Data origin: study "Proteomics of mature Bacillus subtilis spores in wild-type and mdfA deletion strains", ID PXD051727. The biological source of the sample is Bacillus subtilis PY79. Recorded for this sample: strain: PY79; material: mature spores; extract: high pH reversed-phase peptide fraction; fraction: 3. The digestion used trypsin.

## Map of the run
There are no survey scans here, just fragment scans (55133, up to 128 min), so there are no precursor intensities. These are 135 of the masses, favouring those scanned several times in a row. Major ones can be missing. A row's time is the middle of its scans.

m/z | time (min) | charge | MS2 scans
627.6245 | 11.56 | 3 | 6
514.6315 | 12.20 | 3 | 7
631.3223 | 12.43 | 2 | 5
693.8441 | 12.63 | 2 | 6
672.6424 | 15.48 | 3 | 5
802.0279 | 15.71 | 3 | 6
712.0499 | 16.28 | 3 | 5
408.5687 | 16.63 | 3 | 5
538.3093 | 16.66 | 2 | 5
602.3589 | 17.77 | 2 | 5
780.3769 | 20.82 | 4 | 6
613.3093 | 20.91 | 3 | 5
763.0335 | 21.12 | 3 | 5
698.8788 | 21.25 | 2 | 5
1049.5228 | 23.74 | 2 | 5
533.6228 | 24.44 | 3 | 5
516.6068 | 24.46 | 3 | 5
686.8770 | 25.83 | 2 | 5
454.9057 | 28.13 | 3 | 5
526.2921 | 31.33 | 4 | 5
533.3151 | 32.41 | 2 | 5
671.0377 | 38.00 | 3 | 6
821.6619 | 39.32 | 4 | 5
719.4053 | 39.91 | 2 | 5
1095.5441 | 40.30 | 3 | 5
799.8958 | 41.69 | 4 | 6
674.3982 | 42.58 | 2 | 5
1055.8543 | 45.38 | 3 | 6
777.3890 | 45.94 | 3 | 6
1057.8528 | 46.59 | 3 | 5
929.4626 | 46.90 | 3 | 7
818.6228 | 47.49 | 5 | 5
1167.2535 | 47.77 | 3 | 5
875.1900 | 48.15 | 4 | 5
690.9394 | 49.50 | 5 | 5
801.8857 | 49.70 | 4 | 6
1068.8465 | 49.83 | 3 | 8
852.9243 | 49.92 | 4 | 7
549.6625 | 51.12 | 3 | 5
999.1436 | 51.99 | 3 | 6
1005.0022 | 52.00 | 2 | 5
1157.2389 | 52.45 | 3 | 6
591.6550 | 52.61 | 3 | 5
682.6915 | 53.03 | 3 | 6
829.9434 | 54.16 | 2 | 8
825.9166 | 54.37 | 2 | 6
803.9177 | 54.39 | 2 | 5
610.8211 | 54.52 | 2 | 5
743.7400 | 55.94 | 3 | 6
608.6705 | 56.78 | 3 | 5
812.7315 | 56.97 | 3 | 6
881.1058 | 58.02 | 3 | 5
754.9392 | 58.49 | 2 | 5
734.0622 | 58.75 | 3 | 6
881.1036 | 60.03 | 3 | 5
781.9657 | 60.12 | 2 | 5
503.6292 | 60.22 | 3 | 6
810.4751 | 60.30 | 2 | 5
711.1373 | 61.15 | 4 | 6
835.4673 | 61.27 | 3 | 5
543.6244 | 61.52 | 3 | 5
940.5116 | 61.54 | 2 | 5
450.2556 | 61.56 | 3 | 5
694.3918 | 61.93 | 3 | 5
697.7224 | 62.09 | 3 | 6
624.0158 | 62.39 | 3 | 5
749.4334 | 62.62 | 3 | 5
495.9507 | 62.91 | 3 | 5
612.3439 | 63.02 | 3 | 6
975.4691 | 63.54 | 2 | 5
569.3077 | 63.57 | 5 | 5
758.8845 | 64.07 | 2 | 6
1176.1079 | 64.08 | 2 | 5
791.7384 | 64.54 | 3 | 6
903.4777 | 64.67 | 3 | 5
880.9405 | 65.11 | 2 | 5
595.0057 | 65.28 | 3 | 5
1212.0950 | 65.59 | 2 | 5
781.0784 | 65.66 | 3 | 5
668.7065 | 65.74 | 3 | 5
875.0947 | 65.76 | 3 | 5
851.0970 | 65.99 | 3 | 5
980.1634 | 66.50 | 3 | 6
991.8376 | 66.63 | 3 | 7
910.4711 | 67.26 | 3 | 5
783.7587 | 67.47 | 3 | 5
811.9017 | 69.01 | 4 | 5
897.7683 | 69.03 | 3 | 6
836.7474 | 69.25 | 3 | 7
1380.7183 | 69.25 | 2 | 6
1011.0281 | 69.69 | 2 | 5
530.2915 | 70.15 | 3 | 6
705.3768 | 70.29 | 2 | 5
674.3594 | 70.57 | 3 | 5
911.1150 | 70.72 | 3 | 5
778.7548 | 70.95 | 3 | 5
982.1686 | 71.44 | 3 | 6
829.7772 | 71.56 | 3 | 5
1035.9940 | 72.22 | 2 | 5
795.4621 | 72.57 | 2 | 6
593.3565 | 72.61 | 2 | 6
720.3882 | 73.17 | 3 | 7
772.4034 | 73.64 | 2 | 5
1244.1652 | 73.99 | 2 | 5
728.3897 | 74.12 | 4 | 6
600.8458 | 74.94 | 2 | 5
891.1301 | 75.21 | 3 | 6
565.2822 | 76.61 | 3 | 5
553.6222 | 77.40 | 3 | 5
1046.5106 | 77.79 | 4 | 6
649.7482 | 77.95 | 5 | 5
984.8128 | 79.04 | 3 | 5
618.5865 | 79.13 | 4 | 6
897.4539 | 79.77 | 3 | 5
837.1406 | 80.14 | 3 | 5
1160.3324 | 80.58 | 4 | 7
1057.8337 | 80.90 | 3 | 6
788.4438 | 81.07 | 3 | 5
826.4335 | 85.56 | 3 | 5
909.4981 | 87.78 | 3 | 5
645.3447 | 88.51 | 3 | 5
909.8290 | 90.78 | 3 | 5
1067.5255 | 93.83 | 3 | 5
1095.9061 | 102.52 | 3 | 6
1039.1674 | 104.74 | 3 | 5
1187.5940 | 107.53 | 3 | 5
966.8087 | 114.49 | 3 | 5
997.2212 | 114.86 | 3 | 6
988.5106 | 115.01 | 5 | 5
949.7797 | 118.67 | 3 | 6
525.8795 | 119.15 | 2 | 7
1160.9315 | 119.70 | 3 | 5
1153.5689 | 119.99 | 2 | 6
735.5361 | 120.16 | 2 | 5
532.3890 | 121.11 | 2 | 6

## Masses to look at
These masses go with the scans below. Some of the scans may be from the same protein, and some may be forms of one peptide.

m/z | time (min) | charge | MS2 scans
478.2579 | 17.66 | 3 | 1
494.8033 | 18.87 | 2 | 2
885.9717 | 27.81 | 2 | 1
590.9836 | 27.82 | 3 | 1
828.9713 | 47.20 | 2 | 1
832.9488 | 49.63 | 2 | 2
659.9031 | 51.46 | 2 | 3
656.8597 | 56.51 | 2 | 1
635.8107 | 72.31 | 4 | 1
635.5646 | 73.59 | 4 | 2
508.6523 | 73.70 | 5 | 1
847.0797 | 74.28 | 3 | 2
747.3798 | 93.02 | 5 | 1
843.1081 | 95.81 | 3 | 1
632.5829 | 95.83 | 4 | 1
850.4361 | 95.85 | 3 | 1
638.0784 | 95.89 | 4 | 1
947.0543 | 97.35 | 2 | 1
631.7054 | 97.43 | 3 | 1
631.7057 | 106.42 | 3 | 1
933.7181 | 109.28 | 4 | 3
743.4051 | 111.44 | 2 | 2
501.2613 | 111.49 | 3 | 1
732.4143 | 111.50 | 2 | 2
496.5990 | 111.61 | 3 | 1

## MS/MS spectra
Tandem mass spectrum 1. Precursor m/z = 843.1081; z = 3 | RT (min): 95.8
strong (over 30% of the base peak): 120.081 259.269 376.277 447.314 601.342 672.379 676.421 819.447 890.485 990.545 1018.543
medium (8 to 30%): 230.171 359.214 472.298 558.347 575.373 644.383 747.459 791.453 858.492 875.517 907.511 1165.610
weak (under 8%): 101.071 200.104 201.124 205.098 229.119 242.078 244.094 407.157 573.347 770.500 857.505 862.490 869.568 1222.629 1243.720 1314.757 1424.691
Candidates:
  (+229.16)-ELEAFAQFGSDLDQATQAK(+229.16)	confident
From: ATP synthase subunit alpha (atpA, P37808)
Fragment matches: 101.071 = Q immonium, 120.081 = F immonium, 200.104 = int. AQ, 201.124 = int. DL-CO, 205.098 = int. FG, 229.119 = int. DL, 230.171 = intact tag, 244.094 = int. DQ, 359.214 = b(1), 376.277 = y(1), 407.157 = int. FGSD, 447.314 = y(2), 472.298 = b(2), 558.347 = y(3)-NH3, 573.347 = a(3), 575.373 = y(3), 601.342 = b(3), 644.383 = a(4), 672.379 = b(4), 676.421 = y(4), 747.459 = y(5), 791.453 = a(5), 819.447 = b(5), 857.505 = y(6)-H2O, 858.492 = y(6)-NH3, 862.490 = a(6), 875.517 = y(6), 890.485 = b(6), 990.545 = y(7), 1018.543 = b(7), 1165.610 = b(8), 1222.629 = b(9), 1424.691 = b(11)

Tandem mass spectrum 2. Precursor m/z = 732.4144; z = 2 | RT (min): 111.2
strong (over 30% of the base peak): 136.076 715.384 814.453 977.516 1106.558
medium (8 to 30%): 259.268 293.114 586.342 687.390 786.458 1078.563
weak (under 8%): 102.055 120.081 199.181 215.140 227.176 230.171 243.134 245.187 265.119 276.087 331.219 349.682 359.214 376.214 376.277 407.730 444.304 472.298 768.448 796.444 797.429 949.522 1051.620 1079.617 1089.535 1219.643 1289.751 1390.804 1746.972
Candidates:
  (+229.16)-ELNEVYELLL	confident
From: Sigma-G-dependent sporulation-specific SASP protein (csgA, P54379)
Fragment matches: 102.055 = E immonium, 136.076 = Y immonium, 215.140 = int. EL-CO, 227.176 = y(2)-H2O, 230.171 = intact tag, 243.134 = int. EL, 245.187 = y(2), 265.119 = int. YE-CO, 293.114 = int. YE, 331.219 = a(1), 359.214 = b(1), 444.304 = a(2), 472.298 = b(2), 586.342 = b(3), 687.390 = a(4), 715.384 = b(4), 786.458 = a(5), 796.444 = b(5)-H2O, 797.429 = b(5)-NH3, 814.453 = b(5), 949.522 = a(6), 977.516 = b(6), 1078.563 = a(7), 1089.535 = b(7)-NH3, 1106.558 = b(7), 1219.643 = b(8)
Likely also present: (+229.16)-EEAYK(+229.16)PLTVQELEEM(+15.99)LNITEAEEFK(+229.16)ELVK(+229.16) (6+, m/z 731.74): 376.277 = y(1), 1079.617 = b(5), 1289.751 = b(7), 1390.804 = b(8), 1746.972 = b(11)

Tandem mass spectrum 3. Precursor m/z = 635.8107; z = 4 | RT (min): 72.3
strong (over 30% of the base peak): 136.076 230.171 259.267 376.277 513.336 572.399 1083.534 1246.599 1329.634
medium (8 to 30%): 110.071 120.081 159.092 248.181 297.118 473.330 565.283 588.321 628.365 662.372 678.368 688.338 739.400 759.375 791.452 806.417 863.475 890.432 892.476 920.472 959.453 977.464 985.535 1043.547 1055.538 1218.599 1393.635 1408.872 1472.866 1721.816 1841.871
Candidates:
  (+229.16)-RFEEEYYM(+15.99)YLDQN(+0.98)HK(+229.16)	confident
From: ATP synthase subunit alpha (atpA, P37808)
Fragment matches: 110.071 = H immonium, 120.081 = F immonium, 136.076 = Y immonium, 230.171 = intact tag, 376.277 = y(1), 513.336 = y(2), 628.365 = y(3), 739.400 = y(4)-NH3, 892.476 = a(5), 920.472 = b(5), 1055.538 = a(6), 1083.534 = b(6), 1218.599 = a(7), 1246.599 = b(7), 1329.634 = b(8)-CH4SO, 1393.635 = b(8)

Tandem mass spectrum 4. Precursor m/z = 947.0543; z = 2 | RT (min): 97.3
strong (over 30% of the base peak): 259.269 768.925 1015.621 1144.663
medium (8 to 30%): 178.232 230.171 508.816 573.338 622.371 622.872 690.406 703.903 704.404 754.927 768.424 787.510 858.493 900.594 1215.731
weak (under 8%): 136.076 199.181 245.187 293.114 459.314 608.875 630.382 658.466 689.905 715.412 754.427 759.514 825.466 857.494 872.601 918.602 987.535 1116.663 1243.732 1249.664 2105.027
Against scan 2, this peptide measures about 429.28 Da heavier. The peaks in common include scan 2's y(2). Moved by the same mass: scan 2's b(3) to 1015.621 (b(5) here), b(4) to 1144.663 (b(6) here), b(5) to 1243.732 (b(7) here).
Candidates:
  (+229.16)-AK(+229.16)ELN(+0.98)EVYELLL	confident
From: Sigma-G-dependent sporulation-specific SASP protein (csgA, P54379)
Fragment matches: 136.076 = Y immonium, 230.171 = intact tag, 245.187 = y(2), 293.114 = int. YE, 622.371 = b(7)²⁺, 658.466 = b(2), 703.903 = b(8)²⁺, 759.514 = a(3), 768.424 = b(9)²⁺, 787.510 = b(3), 872.601 = a(4), 900.594 = b(4), 1015.621 = b(5), 1116.663 = a(6), 1144.663 = b(6), 1215.731 = a(7), 1243.732 = b(7)

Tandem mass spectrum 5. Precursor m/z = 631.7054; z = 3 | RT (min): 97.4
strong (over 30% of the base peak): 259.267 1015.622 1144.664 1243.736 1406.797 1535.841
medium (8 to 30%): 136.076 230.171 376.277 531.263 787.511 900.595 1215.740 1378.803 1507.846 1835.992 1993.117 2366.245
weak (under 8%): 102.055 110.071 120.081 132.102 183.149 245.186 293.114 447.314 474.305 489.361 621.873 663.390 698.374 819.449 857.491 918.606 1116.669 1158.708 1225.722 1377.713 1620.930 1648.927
Same neutral mass as scan 4, at another charge and at about the same time. Recurring here: that scan's b(3), b(4), b(5), b(6), b(7) and y(2).
Candidates:
  (+229.16)-AK(+229.16)ELN(+0.98)EVYELLL	confident
From: Sigma-G-dependent sporulation-specific SASP protein (csgA, P54379)
Fragment matches: 102.055 = E immonium, 132.102 = y(1), 136.076 = Y immonium, 230.171 = intact tag, 245.186 = y(2), 293.114 = int. YE, 787.511 = b(3), 900.595 = b(4), 1015.622 = b(5), 1116.669 = a(6), 1144.664 = b(6), 1215.740 = a(7), 1225.722 = b(7)-H2O, 1243.736 = b(7), 1378.803 = a(8), 1406.797 = b(8), 1507.846 = a(9), 1535.841 = b(9), 1620.930 = a(10), 1648.927 = b(10)

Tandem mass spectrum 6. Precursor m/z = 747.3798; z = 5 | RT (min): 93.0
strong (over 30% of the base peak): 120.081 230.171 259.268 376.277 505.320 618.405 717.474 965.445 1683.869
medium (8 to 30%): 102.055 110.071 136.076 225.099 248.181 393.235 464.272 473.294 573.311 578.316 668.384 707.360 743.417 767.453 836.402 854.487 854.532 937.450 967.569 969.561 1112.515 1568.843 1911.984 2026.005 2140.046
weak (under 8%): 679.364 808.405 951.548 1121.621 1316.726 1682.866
Candidates:
  (+229.16)-YANEEEFVK(+229.16)DLDDNEM(+15.99)SFLN(+0.98)HVLEK(+229.16)	probable
  (+229.16)-YANEEEFVK(+229.16)DLDDNEM(+15.99)SFLNHVLEK(+229.16) as its M+1 isotope	unlikely
Deamidation and a 13C precursor both add about 1 Da.
From: Sigma-G-dependent sporulation-specific SASP protein (csgA, P54379)
Fragment matches (best match): 102.055 = E immonium, 110.071 = H immonium, 120.081 = F immonium, 136.076 = Y immonium, 230.171 = intact tag, 376.277 = y(1), 393.235 = b(1), 464.272 = b(2), 473.294 = int. K(+229.16)D, 505.320 = y(2), 578.316 = b(3), 618.405 = y(3), 679.364 = a(4), 707.360 = b(4), 717.474 = y(4), 808.405 = a(5), 836.402 = b(5), 854.532 = y(5), 937.450 = a(6), 951.548 = y(6)-H2O, 965.445 = b(6), 969.561 = y(6), 1112.515 = b(7), 1568.843 = b(9), 1683.869 = b(10), 1911.984 = b(12)

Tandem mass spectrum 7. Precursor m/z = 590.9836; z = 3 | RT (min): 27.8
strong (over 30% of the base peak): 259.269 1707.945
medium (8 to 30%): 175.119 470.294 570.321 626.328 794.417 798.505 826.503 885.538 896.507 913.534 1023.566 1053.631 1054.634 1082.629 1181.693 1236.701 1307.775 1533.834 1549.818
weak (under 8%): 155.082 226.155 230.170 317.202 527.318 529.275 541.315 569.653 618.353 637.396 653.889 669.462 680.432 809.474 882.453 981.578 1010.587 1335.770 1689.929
Candidates:
  (+229.16)-TRPIESPAPGVM(+15.99)DR	probable
From: ATP synthase subunit alpha (atpA, P37808)
Fragment matches: 175.119 = y(1), 230.170 = intact tag, 470.294 = b(2)-NH3, 529.275 = y(5)-CH4SO, 541.315 = b(8)²⁺, 569.653 = precursor-CH4SO³⁺, 618.353 = b(10)²⁺, 626.328 = y(6)-CH4SO, 680.432 = b(4)-NH3, 794.417 = y(8)-CH4SO, 798.505 = a(5), 809.474 = b(5)-NH3, 826.503 = b(5), 885.538 = a(6), 896.507 = b(6)-NH3, 913.534 = b(6), 1010.587 = b(7)

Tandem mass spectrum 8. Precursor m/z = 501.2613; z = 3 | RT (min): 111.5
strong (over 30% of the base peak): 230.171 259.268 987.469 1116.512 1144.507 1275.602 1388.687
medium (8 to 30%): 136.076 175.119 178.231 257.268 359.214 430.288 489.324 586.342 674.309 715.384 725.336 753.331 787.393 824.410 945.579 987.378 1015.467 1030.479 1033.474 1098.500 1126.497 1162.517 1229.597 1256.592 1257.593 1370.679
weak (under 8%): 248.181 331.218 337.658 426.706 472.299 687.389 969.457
Against scan 2, the neutral mass is about 37.95 Da heavier. The peaks in common include scan 2's b(1), b(2) and b(3). Shifted by that mass: that scan's b(4) to 753.331, b(6) to 1015.467, b(7) to 1144.507, b(8) to 1257.593.
Candidates:
  (+229.16)-ELNEVYELLL, carrying a calcium ion in place of two protons (+37.947 Da) at an undetermined site	probable
From: Sigma-G-dependent sporulation-specific SASP protein (csgA, P54379)
Fragment matches: 136.076 = Y immonium, 230.171 = intact tag, 331.218 = a(1), 359.214 = b(1), 472.299 = b(2), 586.342 = b(3), 725.336 = a(4), 753.331 = b(4), 987.469 = a(6), 1015.467 = b(6), 1030.479 = y(8), 1116.512 = a(7), 1126.497 = b(7)-H2O, 1144.507 = b(7), 1229.597 = a(8), 1257.593 = b(8), 1370.679 = b(9)

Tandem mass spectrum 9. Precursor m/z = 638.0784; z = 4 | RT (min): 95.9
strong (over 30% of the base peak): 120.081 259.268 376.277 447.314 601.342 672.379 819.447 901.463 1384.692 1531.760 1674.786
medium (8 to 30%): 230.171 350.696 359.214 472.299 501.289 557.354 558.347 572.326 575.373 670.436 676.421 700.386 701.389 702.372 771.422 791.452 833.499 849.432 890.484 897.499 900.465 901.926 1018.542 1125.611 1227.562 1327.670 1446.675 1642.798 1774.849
Against scan 1, the neutral mass is about 21.98 Da heavier. Recurring here: scan 1's b(4), b(5), b(6), b(7), y(1), y(2), y(3) and y(4). Moved by the same mass: that scan's b(11) to 1446.675.
Candidates:
  (+229.16)-ELEAFAQFGSDLDQATQAK(+229.16) with a sodium ion in place of a proton (+21.982 Da) (unlocalised)	probable
From: ATP synthase subunit alpha (atpA, P37808)
Fragment matches: 120.081 = F immonium, 230.171 = intact tag, 359.214 = b(1), 376.277 = y(1), 447.314 = y(2), 472.299 = b(2), 558.347 = y(3)-NH3, 575.373 = y(3), 601.342 = b(3), 672.379 = b(4), 676.421 = y(4), 791.452 = a(5), 819.447 = b(5), 890.484 = b(6), 1018.542 = b(7), 1327.670 = y(10), 1384.692 = y(11), 1446.675 = b(11), 1531.760 = y(12), 1642.798 = y(13)-NH3, 1674.786 = b(13)

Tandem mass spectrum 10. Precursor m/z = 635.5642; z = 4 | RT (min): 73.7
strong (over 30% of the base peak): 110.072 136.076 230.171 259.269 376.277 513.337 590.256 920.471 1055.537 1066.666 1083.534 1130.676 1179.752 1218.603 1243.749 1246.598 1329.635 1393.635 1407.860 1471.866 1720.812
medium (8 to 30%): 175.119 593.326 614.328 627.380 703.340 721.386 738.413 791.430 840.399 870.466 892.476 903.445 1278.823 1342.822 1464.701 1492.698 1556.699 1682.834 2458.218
Relative to scan 3, this peptide measures about 0.99 Da lighter. Recurring here: scan 3's b(5), b(6), b(7), b(8), y(1) and y(2). Moved by the same mass: that scan's y(3) to 627.380.
Candidates:
  (+229.16)-RFEEEYYM(+15.99)YLDQNHK(+229.16)	confident
From: ATP synthase subunit alpha (atpA, P37808)
Fragment matches: 110.072 = H immonium, 136.076 = Y immonium, 230.171 = intact tag, 376.277 = y(1), 513.337 = y(2), 627.380 = y(3), 738.413 = y(4)-NH3, 791.430 = b(4), 870.466 = y(5), 892.476 = a(5), 903.445 = b(5)-NH3, 920.471 = b(5), 1055.537 = a(6), 1083.534 = b(6), 1218.603 = a(7), 1246.598 = b(7), 1329.635 = b(8)-CH4SO, 1393.635 = b(8), 1492.698 = b(9)-CH4SO, 1556.699 = b(9), 1720.812 = b(11)-CH4SO
Likely also present: (+229.16)-K(+229.16)M(+15.99)PAVELVEVEHLGNEDR (4+, m/z 635.60): 175.119 = y(1), 590.256 = y(5), 703.340 = y(6), 840.399 = y(7), 1130.676 = b(6), 1243.749 = b(7), 1342.822 = b(8), 1471.866 = b(9)

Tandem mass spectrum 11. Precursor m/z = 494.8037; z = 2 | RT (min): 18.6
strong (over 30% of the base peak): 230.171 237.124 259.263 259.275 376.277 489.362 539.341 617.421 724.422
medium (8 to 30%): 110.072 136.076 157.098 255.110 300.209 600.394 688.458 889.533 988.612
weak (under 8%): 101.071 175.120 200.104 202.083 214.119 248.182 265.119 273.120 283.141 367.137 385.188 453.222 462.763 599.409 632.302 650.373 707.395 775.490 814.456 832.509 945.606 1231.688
Candidates:
  VGGSAQIK(+229.16)	confident
From: ATP synthase subunit alpha (atpA, P37808)
Fragment matches: 101.071 = Q immonium, 157.098 = b(2), 200.104 = int. AQ, 202.083 = int. GGS, 214.119 = b(3), 230.171 = intact tag, 273.120 = int. GGSA, 283.141 = b(4)-H2O, 376.277 = y(1), 489.362 = y(2), 599.409 = y(3)-H2O, 600.394 = y(3)-NH3, 617.421 = y(3), 688.458 = y(4), 775.490 = y(5), 832.509 = y(6), 889.533 = y(7)

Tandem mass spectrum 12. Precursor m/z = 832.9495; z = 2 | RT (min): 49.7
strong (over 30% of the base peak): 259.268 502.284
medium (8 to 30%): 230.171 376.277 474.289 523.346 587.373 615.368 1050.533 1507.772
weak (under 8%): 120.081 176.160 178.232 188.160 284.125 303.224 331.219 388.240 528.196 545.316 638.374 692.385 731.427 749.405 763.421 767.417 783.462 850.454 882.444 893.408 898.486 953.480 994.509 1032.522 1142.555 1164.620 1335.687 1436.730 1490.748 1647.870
Candidates:
  (+229.16)-TGNLPADEDFK(+229.16)	confident
From: ATP synthase subunit alpha (atpA, P37808)
Fragment matches: 120.081 = F immonium, 230.171 = intact tag, 284.125 = int. PAD, 303.224 = a(1), 331.219 = b(1), 376.277 = y(1), 388.240 = b(2), 474.289 = a(3), 502.284 = b(3), 523.346 = y(2), 528.196 = int. PADED, 587.373 = a(4), 615.368 = b(4), 638.374 = y(3), 749.405 = y(4)-H2O, 767.417 = y(4), 783.462 = b(6), 882.444 = y(5), 898.486 = b(7), 953.480 = y(6), 1032.522 = y(7)-H2O, 1050.533 = y(7), 1142.555 = b(9)

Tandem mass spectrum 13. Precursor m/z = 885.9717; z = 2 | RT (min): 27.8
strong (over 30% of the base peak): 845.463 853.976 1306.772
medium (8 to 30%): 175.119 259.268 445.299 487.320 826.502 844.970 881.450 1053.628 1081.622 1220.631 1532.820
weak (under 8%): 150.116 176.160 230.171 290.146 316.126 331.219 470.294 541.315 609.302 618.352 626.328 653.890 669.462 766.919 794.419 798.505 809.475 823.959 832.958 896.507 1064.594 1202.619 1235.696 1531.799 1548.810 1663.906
The same neutral mass as scan 7, in a different charge state and at about the same time. Recurring here: scan 7's b(5), b(8)²⁺, b(10)²⁺ and y(1).
Candidates:
  (+229.16)-TRPIESPAPGVM(+15.99)DR	confident
From: ATP synthase subunit alpha (atpA, P37808)
Fragment matches: 175.119 = y(1), 230.171 = intact tag, 290.146 = y(2), 331.219 = b(1), 470.294 = b(2)-NH3, 487.320 = b(2), 541.315 = b(8)²⁺, 618.352 = b(10)²⁺, 626.328 = y(6)-CH4SO, 794.419 = y(8)-CH4SO, 798.505 = a(5), 809.475 = b(5)-NH3, 826.502 = b(5), 853.976 = precursor-CH4SO²⁺, 881.450 = y(9)-CH4SO, 896.507 = b(6)-NH3, 1053.628 = a(8), 1064.594 = b(8)-NH3, 1081.622 = b(8), 1220.631 = y(12)-CH4SO, 1235.696 = b(10), 1532.820 = b(13)-CH4SO

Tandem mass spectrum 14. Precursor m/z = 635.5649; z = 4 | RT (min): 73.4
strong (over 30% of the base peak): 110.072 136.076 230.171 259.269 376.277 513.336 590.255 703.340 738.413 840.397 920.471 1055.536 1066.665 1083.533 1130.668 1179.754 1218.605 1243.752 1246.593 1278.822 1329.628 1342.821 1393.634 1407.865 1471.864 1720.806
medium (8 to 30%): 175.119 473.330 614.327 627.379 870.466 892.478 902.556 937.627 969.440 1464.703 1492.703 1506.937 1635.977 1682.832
Same precursor as scan 10 and at about the same time. The peaks in common include scan 10's b(5), b(6), b(7), b(8), y(1), y(2), y(3) and y(5).
Candidates:
  (+229.16)-RFEEEYYM(+15.99)YLDQNHK(+229.16)	confident
From: ATP synthase subunit alpha (atpA, P37808)
Fragment matches: 110.072 = H immonium, 136.076 = Y immonium, 230.171 = intact tag, 376.277 = y(1), 513.336 = y(2), 627.379 = y(3), 738.413 = y(4)-NH3, 870.466 = y(5), 892.478 = a(5), 920.471 = b(5), 1055.536 = a(6), 1083.533 = b(6), 1218.605 = a(7), 1246.593 = b(7), 1329.628 = b(8)-CH4SO, 1393.634 = b(8), 1492.703 = b(9)-CH4SO, 1720.806 = b(11)-CH4SO
Likely also present: (+229.16)-K(+229.16)M(+15.99)PAVELVEVEHLGNEDR (4+, m/z 635.60): 175.119 = y(1), 590.255 = y(5), 703.340 = y(6), 840.397 = y(7), 902.556 = b(4), 969.440 = y(8), 1130.668 = b(6), 1243.752 = b(7), 1342.821 = b(8), 1471.864 = b(9)

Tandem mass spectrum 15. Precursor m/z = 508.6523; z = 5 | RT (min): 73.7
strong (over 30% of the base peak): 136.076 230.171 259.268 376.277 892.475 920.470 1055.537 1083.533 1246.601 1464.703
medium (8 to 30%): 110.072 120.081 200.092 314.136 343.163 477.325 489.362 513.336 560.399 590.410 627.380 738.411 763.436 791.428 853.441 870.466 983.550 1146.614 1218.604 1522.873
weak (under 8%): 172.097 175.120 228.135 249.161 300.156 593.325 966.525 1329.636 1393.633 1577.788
The same neutral mass as scan 10, at another charge and at about the same time. Shared peaks include that scan's b(5), b(6), b(7), b(8), y(1), y(2), y(3) and y(5).
Candidates:
  (+229.16)-RFEEEYYM(+15.99)YLDQNHK(+229.16)	confident
From: ATP synthase subunit alpha (atpA, P37808)
Fragment matches: 110.072 = H immonium, 120.081 = F immonium, 136.076 = Y immonium, 230.171 = intact tag, 376.277 = y(1), 513.336 = y(2), 627.380 = y(3), 738.411 = y(4)-NH3, 763.436 = a(4), 791.428 = b(4), 853.441 = y(5)-NH3, 870.466 = y(5), 892.475 = a(5), 920.470 = b(5), 966.525 = y(6)-NH3, 983.550 = y(6), 1055.537 = a(6), 1083.533 = b(6), 1146.614 = y(7), 1218.604 = a(7), 1246.601 = b(7), 1329.636 = b(8)-CH4SO, 1393.633 = b(8)

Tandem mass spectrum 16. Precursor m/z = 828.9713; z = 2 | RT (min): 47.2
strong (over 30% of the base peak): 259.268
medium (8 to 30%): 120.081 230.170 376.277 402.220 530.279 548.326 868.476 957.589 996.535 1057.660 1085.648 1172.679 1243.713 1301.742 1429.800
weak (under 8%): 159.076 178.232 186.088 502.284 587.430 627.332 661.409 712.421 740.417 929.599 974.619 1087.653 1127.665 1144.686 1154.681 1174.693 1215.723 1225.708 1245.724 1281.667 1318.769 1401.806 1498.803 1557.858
Candidates:
  (+229.16)-GDQPLQQIGDK(+229.16)	confident
From: HTH-type transcriptional regulator MhqR (mhqR, O31672)
Fragment matches: 230.170 = intact tag, 376.277 = y(1), 402.220 = b(2), 502.284 = a(3), 530.279 = b(3), 548.326 = y(3), 627.332 = b(4), 661.409 = y(4), 712.421 = a(5), 740.417 = b(5), 868.476 = b(6), 996.535 = b(7), 1127.665 = y(8), 1281.667 = b(10)

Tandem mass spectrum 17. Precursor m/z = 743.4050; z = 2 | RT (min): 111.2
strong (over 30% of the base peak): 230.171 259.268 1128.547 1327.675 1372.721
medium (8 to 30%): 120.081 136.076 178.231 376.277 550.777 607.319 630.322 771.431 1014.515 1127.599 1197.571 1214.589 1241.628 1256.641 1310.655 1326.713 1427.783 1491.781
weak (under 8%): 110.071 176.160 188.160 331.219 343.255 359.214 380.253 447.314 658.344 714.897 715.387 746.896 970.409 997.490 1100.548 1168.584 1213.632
Against scan 2, this peptide measures about 21.98 Da heavier. Shared peaks include that scan's b(1) and b(4). Moved by the same mass: scan 2's b(7) to 1128.547, b(8) to 1241.628.
Candidates:
  (+229.16)-ELNEVYELLL plus a sodium ion in place of a proton (+21.982 Da), site not determined	probable
From: Sigma-G-dependent sporulation-specific SASP protein (csgA, P54379)
Fragment matches: 136.076 = Y immonium, 230.171 = intact tag, 331.219 = a(1), 359.214 = b(1), 715.387 = b(4), 771.431 = y(6), 997.490 = y(8)-NH3, 1014.515 = y(8), 1100.548 = a(7), 1127.599 = y(9), 1128.547 = b(7), 1213.632 = a(8), 1241.628 = b(8)

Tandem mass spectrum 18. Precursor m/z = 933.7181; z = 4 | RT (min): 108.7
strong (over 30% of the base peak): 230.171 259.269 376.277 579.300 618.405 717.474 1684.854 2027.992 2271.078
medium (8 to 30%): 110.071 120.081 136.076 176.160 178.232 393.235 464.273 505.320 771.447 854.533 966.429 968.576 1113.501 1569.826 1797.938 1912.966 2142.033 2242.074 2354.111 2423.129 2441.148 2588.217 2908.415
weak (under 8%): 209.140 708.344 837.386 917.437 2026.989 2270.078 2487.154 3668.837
Relative to scan 6, the neutral mass is about 1.02 Da lighter. Recurring here: scan 6's b(1), b(2), y(1), y(2), y(3), y(4) and y(5).
Candidates:
  (+229.16)-YANEEEFVK(+229.16)DLDDNEM(+15.99)SFLNHVLEK(+229.16)	probable
From: Sigma-G-dependent sporulation-specific SASP protein (csgA, P54379)
Fragment matches: 110.071 = H immonium, 120.081 = F immonium, 136.076 = Y immonium, 230.171 = intact tag, 376.277 = y(1), 393.235 = b(1), 464.273 = b(2), 505.320 = y(2), 618.405 = y(3), 717.474 = y(4), 854.533 = y(5), 968.576 = y(6), 2270.078 = b(15), 2487.154 = b(17)-NH3

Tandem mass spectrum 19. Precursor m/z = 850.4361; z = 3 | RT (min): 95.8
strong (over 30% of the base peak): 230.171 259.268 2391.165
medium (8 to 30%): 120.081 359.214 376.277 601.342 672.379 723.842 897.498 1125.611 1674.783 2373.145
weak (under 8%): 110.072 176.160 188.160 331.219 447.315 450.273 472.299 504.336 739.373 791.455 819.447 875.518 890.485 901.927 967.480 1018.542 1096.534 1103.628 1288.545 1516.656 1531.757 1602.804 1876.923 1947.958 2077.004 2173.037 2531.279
Same neutral mass as scan 9, in a different charge state and at about the same time. Shared peaks include that scan's b(4), b(5), b(6), b(7), b(13), y(1), y(2) and y(12).
Candidates:
  (+229.16)-ELEAFAQFGSDLDQATQAK(+229.16) plus a sodium ion in place of a proton (+21.982 Da), site not determined	probable
From: ATP synthase subunit alpha (atpA, P37808)
Fragment matches: 120.081 = F immonium, 230.171 = intact tag, 331.219 = a(1), 359.214 = b(1), 376.277 = y(1), 447.315 = y(2), 472.299 = b(2), 601.342 = b(3), 672.379 = b(4), 791.455 = a(5), 819.447 = b(5), 875.518 = y(6), 890.485 = b(6), 1018.542 = b(7), 1103.628 = y(8), 1531.757 = y(12), 1674.783 = b(13)

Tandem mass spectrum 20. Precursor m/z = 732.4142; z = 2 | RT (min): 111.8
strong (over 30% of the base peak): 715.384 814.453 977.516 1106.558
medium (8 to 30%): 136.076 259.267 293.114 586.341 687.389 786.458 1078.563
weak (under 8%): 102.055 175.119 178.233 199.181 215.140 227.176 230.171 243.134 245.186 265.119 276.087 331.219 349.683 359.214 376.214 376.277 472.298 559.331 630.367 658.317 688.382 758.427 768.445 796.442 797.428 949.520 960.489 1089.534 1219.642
The same precursor as scan 2. The peaks in common include scan 2's b(2), b(3), b(4), b(5), b(6), b(7), b(8) and y(2).
Candidates:
  (+229.16)-ELNEVYELLL	confident
From: Sigma-G-dependent sporulation-specific SASP protein (csgA, P54379)
Fragment matches: 102.055 = E immonium, 136.076 = Y immonium, 215.140 = int. EL-CO, 227.176 = y(2)-H2O, 230.171 = intact tag, 243.134 = int. EL, 245.186 = y(2), 265.119 = int. YE-CO, 293.114 = int. YE, 331.219 = a(1), 359.214 = b(1), 472.298 = b(2), 586.341 = b(3), 687.389 = a(4), 715.384 = b(4), 786.458 = a(5), 796.442 = b(5)-H2O, 797.428 = b(5)-NH3, 814.453 = b(5), 949.520 = a(6), 960.489 = b(6)-NH3, 977.516 = b(6), 1078.563 = a(7), 1089.534 = b(7)-NH3, 1106.558 = b(7), 1219.642 = b(8)

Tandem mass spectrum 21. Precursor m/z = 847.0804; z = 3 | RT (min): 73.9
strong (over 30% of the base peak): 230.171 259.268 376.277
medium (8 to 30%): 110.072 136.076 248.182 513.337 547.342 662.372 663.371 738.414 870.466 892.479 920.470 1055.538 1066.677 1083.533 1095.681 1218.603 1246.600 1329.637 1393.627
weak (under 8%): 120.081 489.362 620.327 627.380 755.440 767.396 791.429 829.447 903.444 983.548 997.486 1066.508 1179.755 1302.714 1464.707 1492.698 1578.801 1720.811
The same neutral mass as scan 15, at another charge and at about the same time. Shared peaks include that scan's b(6), b(7), b(8), y(1), y(2), y(3), y(5) and y(6).
Candidates:
  (+229.16)-RFEEEYYM(+15.99)YLDQNHK(+229.16)	confident
From: ATP synthase subunit alpha (atpA, P37808)
Fragment matches: 110.072 = H immonium, 120.081 = F immonium, 136.076 = Y immonium, 230.171 = intact tag, 376.277 = y(1), 513.337 = y(2), 627.380 = y(3), 738.414 = y(4)-NH3, 755.440 = y(4), 791.429 = b(4), 870.466 = y(5), 892.479 = a(5), 903.444 = b(5)-NH3, 920.470 = b(5), 983.548 = y(6), 1055.538 = a(6), 1066.508 = b(6)-NH3, 1083.533 = b(6), 1218.603 = a(7), 1246.600 = b(7), 1329.637 = b(8)-CH4SO, 1393.627 = b(8), 1492.698 = b(9)-CH4SO, 1720.811 = b(11)-CH4SO

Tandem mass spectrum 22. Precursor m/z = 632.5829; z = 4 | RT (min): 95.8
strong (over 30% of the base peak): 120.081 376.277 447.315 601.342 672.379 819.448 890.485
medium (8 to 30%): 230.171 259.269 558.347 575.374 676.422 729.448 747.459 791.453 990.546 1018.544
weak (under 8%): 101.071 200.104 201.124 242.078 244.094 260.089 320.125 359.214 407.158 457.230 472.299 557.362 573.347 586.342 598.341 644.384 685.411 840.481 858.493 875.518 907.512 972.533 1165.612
The same neutral mass as scan 1, in a different charge state and at about the same time. The peaks in common include that scan's b(8), y(1), y(2), y(3), y(4), y(5), y(6) and y(7).
Candidates:
  (+229.16)-ELEAFAQFGSDLDQATQAK(+229.16)	confident
From: ATP synthase subunit alpha (atpA, P37808)
Fragment matches: 101.071 = Q immonium, 120.081 = F immonium, 200.104 = int. AQ, 230.171 = intact tag, 242.078 = int. GSD-H2O, 244.094 = int. DQ, 260.089 = int. GSD, 359.214 = b(1), 376.277 = y(1), 407.158 = int. FGSD, 447.315 = y(2), 472.299 = b(2), 557.362 = y(3)-H2O, 558.347 = y(3)-NH3, 573.347 = a(3), 575.374 = y(3), 601.342 = b(3), 644.384 = a(4), 672.379 = b(4), 676.422 = y(4), 729.448 = y(5)-H2O, 747.459 = y(5), 791.453 = a(5), 819.448 = b(5), 858.493 = y(6)-NH3, 875.518 = y(6), 890.485 = b(6), 972.533 = y(7)-H2O, 990.546 = y(7), 1018.544 = b(7), 1165.612 = b(8)

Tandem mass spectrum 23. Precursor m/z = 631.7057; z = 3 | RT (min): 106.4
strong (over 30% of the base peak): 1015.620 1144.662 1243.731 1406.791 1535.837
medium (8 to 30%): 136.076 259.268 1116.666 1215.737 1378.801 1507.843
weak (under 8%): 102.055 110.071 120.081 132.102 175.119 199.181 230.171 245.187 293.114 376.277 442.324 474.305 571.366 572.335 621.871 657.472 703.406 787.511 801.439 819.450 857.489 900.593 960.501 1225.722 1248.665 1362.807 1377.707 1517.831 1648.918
The same precursor as scan 5, but 9 min later. The peaks in common include that scan's b(5), b(6), b(7), b(8), b(9), b(10), y(1) and y(2).
Candidates:
  (+229.16)-AK(+229.16)ELN(+0.98)EVYELLL	confident
From: Sigma-G-dependent sporulation-specific SASP protein (csgA, P54379)
Fragment matches: 102.055 = E immonium, 132.102 = y(1), 136.076 = Y immonium, 230.171 = intact tag, 245.187 = y(2), 293.114 = int. YE, 787.511 = b(3), 900.593 = b(4), 1015.620 = b(5), 1116.666 = a(6), 1144.662 = b(6), 1215.737 = a(7), 1225.722 = b(7)-H2O, 1243.731 = b(7), 1378.801 = a(8), 1406.791 = b(8), 1507.843 = a(9), 1517.831 = b(9)-H2O, 1535.837 = b(9), 1648.918 = b(10)

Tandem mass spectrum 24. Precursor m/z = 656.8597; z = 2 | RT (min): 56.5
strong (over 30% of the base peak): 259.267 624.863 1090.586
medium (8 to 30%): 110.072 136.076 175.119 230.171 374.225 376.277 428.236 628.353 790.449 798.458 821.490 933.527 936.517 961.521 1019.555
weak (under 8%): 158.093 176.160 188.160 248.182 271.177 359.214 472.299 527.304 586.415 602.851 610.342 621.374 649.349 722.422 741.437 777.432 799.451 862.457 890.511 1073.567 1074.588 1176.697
Candidates:
  (+229.16)-M(+15.99)DVTLGYLR	confident
From: Sigma-G-dependent sporulation-specific SASP protein (csgA, P54379)
Fragment matches: 136.076 = Y immonium, 158.093 = y(1)-NH3, 175.119 = y(1), 230.171 = intact tag, 271.177 = y(2)-NH3, 428.236 = b(2)-CH4SO, 527.304 = b(3)-CH4SO, 621.374 = y(5), 624.863 = precursor-CH4SO²⁺, 628.353 = b(4)-CH4SO, 722.422 = y(6), 741.437 = b(5)-CH4SO, 798.458 = b(6)-CH4SO, 821.490 = y(7), 862.457 = b(6), 936.517 = y(8), 961.521 = b(7)-CH4SO

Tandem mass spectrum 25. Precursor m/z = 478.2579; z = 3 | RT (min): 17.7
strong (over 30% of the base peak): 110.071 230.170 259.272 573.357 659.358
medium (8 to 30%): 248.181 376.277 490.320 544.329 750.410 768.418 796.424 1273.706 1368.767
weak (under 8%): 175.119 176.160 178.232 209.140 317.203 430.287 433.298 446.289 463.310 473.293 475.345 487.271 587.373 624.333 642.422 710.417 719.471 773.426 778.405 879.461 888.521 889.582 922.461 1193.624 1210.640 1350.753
Candidates:
  (+229.16)-SINDHM(+15.99)NK(+229.16)	confident
From: HTH-type transcriptional regulator MhqR (mhqR, O31672)
Fragment matches: 110.071 = H immonium, 230.170 = intact tag, 317.203 = b(1), 376.277 = y(1), 430.287 = b(2), 473.293 = y(2)-NH3, 490.320 = y(2), 544.329 = b(3), 573.357 = y(3)-CH4SO, 659.358 = b(4), 710.417 = y(4)-CH4SO, 768.418 = a(5), 778.405 = b(5)-H2O, 796.424 = b(5)

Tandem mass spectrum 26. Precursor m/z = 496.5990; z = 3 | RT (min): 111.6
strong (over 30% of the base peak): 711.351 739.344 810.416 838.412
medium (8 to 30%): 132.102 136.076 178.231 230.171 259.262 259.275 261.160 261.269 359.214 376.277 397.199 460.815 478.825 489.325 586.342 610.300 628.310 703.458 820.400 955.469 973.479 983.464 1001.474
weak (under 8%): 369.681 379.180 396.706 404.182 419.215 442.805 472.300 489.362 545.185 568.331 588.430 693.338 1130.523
Relative to scan 2, the neutral mass is about 23.96 Da heavier. The peaks in common include that scan's b(1), b(2) and b(3). Moved by the same mass: that scan's b(4) to 739.344, b(5) to 838.412, b(6) to 1001.474, b(7) to 1130.523.
Candidates:
  (+229.16)-ELNEVYELLL with an aluminium ion in place of three protons (+23.958 Da); the site is not settled	probable
From: Sigma-G-dependent sporulation-specific SASP protein (csgA, P54379)
Fragment matches: 132.102 = y(1), 136.076 = Y immonium, 230.171 = intact tag, 359.214 = b(1), 472.300 = b(2), 545.185 = int. E(+23.96)VYE, 568.331 = b(3)-H2O, 586.342 = b(3), 711.351 = a(4), 739.344 = b(4), 810.416 = a(5), 820.400 = b(5)-H2O, 838.412 = b(5), 973.479 = a(6), 983.464 = b(6)-H2O, 1001.474 = b(6), 1130.523 = b(7)

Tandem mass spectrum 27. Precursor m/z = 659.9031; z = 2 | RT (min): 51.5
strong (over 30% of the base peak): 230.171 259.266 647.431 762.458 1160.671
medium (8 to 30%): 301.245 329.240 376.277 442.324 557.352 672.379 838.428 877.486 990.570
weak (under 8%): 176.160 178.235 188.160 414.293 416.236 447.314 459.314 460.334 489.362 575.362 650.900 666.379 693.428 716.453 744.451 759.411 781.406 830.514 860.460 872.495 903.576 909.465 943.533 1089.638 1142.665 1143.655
Candidates:
  (+229.16)-ADLETIAK(+229.16)	possible
  (+229.16)-VLDGTIDK(+229.16)	unlikely
More than one sequence is compatible with the scan.
From: Uncharacterized HTH-type transcriptional regulator YugG (yugG, O05236), if the peptide is right
Fragment matches (best match): 230.171 = intact tag, 376.277 = y(1), 416.236 = b(2), 447.314 = y(2), 650.900 = precursor-H2O²⁺, 759.411 = b(5), 872.495 = b(6), 903.576 = y(6), 943.533 = b(7)

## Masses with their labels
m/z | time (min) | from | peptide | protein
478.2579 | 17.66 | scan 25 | (+229.16)-SINDHM(+15.99)NK(+229.16) | mhqR
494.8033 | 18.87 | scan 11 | VGGSAQIK(+229.16) | atpA
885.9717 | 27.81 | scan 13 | (+229.16)-TRPIESPAPGVM(+15.99)DR | atpA
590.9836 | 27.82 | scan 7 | (+229.16)-TRPIESPAPGVM(+15.99)DR | atpA
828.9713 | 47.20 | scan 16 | (+229.16)-GDQPLQQIGDK(+229.16) | mhqR
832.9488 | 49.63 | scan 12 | (+229.16)-TGNLPADEDFK(+229.16) | atpA
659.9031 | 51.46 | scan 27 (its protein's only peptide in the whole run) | (+229.16)-ADLETIAK(+229.16) (uncertain) | yugG, if the peptide is right (rests on one peptide)
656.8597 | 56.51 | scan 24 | (+229.16)-M(+15.99)DVTLGYLR | csgA
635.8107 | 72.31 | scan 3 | (+229.16)-RFEEEYYM(+15.99)YLDQN(+0.98)HK(+229.16) | atpA
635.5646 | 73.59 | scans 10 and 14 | (+229.16)-RFEEEYYM(+15.99)YLDQNHK(+229.16) | atpA
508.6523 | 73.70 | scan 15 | (+229.16)-RFEEEYYM(+15.99)YLDQNHK(+229.16) | atpA
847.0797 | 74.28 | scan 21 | (+229.16)-RFEEEYYM(+15.99)YLDQNHK(+229.16) | atpA
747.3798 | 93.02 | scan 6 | (+229.16)-YANEEEFVK(+229.16)DLDDNEM(+15.99)SFLN(+0.98)HVLEK(+229.16) | csgA
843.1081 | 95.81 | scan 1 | (+229.16)-ELEAFAQFGSDLDQATQAK(+229.16) | atpA
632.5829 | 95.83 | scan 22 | (+229.16)-ELEAFAQFGSDLDQATQAK(+229.16) | atpA
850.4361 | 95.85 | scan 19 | (+229.16)-ELEAFAQFGSDLDQATQAK(+229.16) with a sodium ion in place of a proton (+21.982 Da) (unlocalised) | atpA
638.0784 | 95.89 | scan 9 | (+229.16)-ELEAFAQFGSDLDQATQAK(+229.16) and a sodium ion in place of a proton (+21.982 Da), position not fixed by the fragments | atpA
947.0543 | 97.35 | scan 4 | (+229.16)-AK(+229.16)ELN(+0.98)EVYELLL | csgA
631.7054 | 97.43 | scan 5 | (+229.16)-AK(+229.16)ELN(+0.98)EVYELLL | csgA
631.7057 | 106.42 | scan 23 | (+229.16)-AK(+229.16)ELN(+0.98)EVYELLL | csgA
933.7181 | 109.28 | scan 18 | (+229.16)-YANEEEFVK(+229.16)DLDDNEM(+15.99)SFLNHVLEK(+229.16) | csgA
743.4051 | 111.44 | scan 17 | (+229.16)-ELNEVYELLL plus a sodium ion in place of a proton (+21.982 Da), site not determined | csgA
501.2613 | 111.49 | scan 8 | (+229.16)-ELNEVYELLL and a calcium ion in place of two protons (+37.947 Da), position not fixed by the fragments | csgA
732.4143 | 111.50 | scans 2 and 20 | (+229.16)-ELNEVYELLL | csgA
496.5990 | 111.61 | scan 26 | (+229.16)-ELNEVYELLL, carrying an aluminium ion in place of three protons (+23.958 Da) at an undetermined site | csgA

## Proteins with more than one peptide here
- Scans 1, 3, 7, 9, 10, 11, 12, 13, 14, 15, 19, 21 and 22: 5 peptides of ATP synthase subunit alpha (atpA, P37808). These scans cover residues 126-139, 366-373, 391-409, 455-469 and 478-488 of its 502 residues.
- Scans 2, 4, 5, 6, 8, 17, 18, 20, 23, 24 and 26: 4 peptides of Sigma-G-dependent sporulation-specific SASP protein (csgA, P54379). These scans cover residues 1-9, 33-57 and 71-82 of its 82 residues.
- Scans 16 and 25: 2 peptides of HTH-type transcriptional regulator MhqR (mhqR, O31672). These scans cover residues 18-25 and 47-57 of its 145 residues.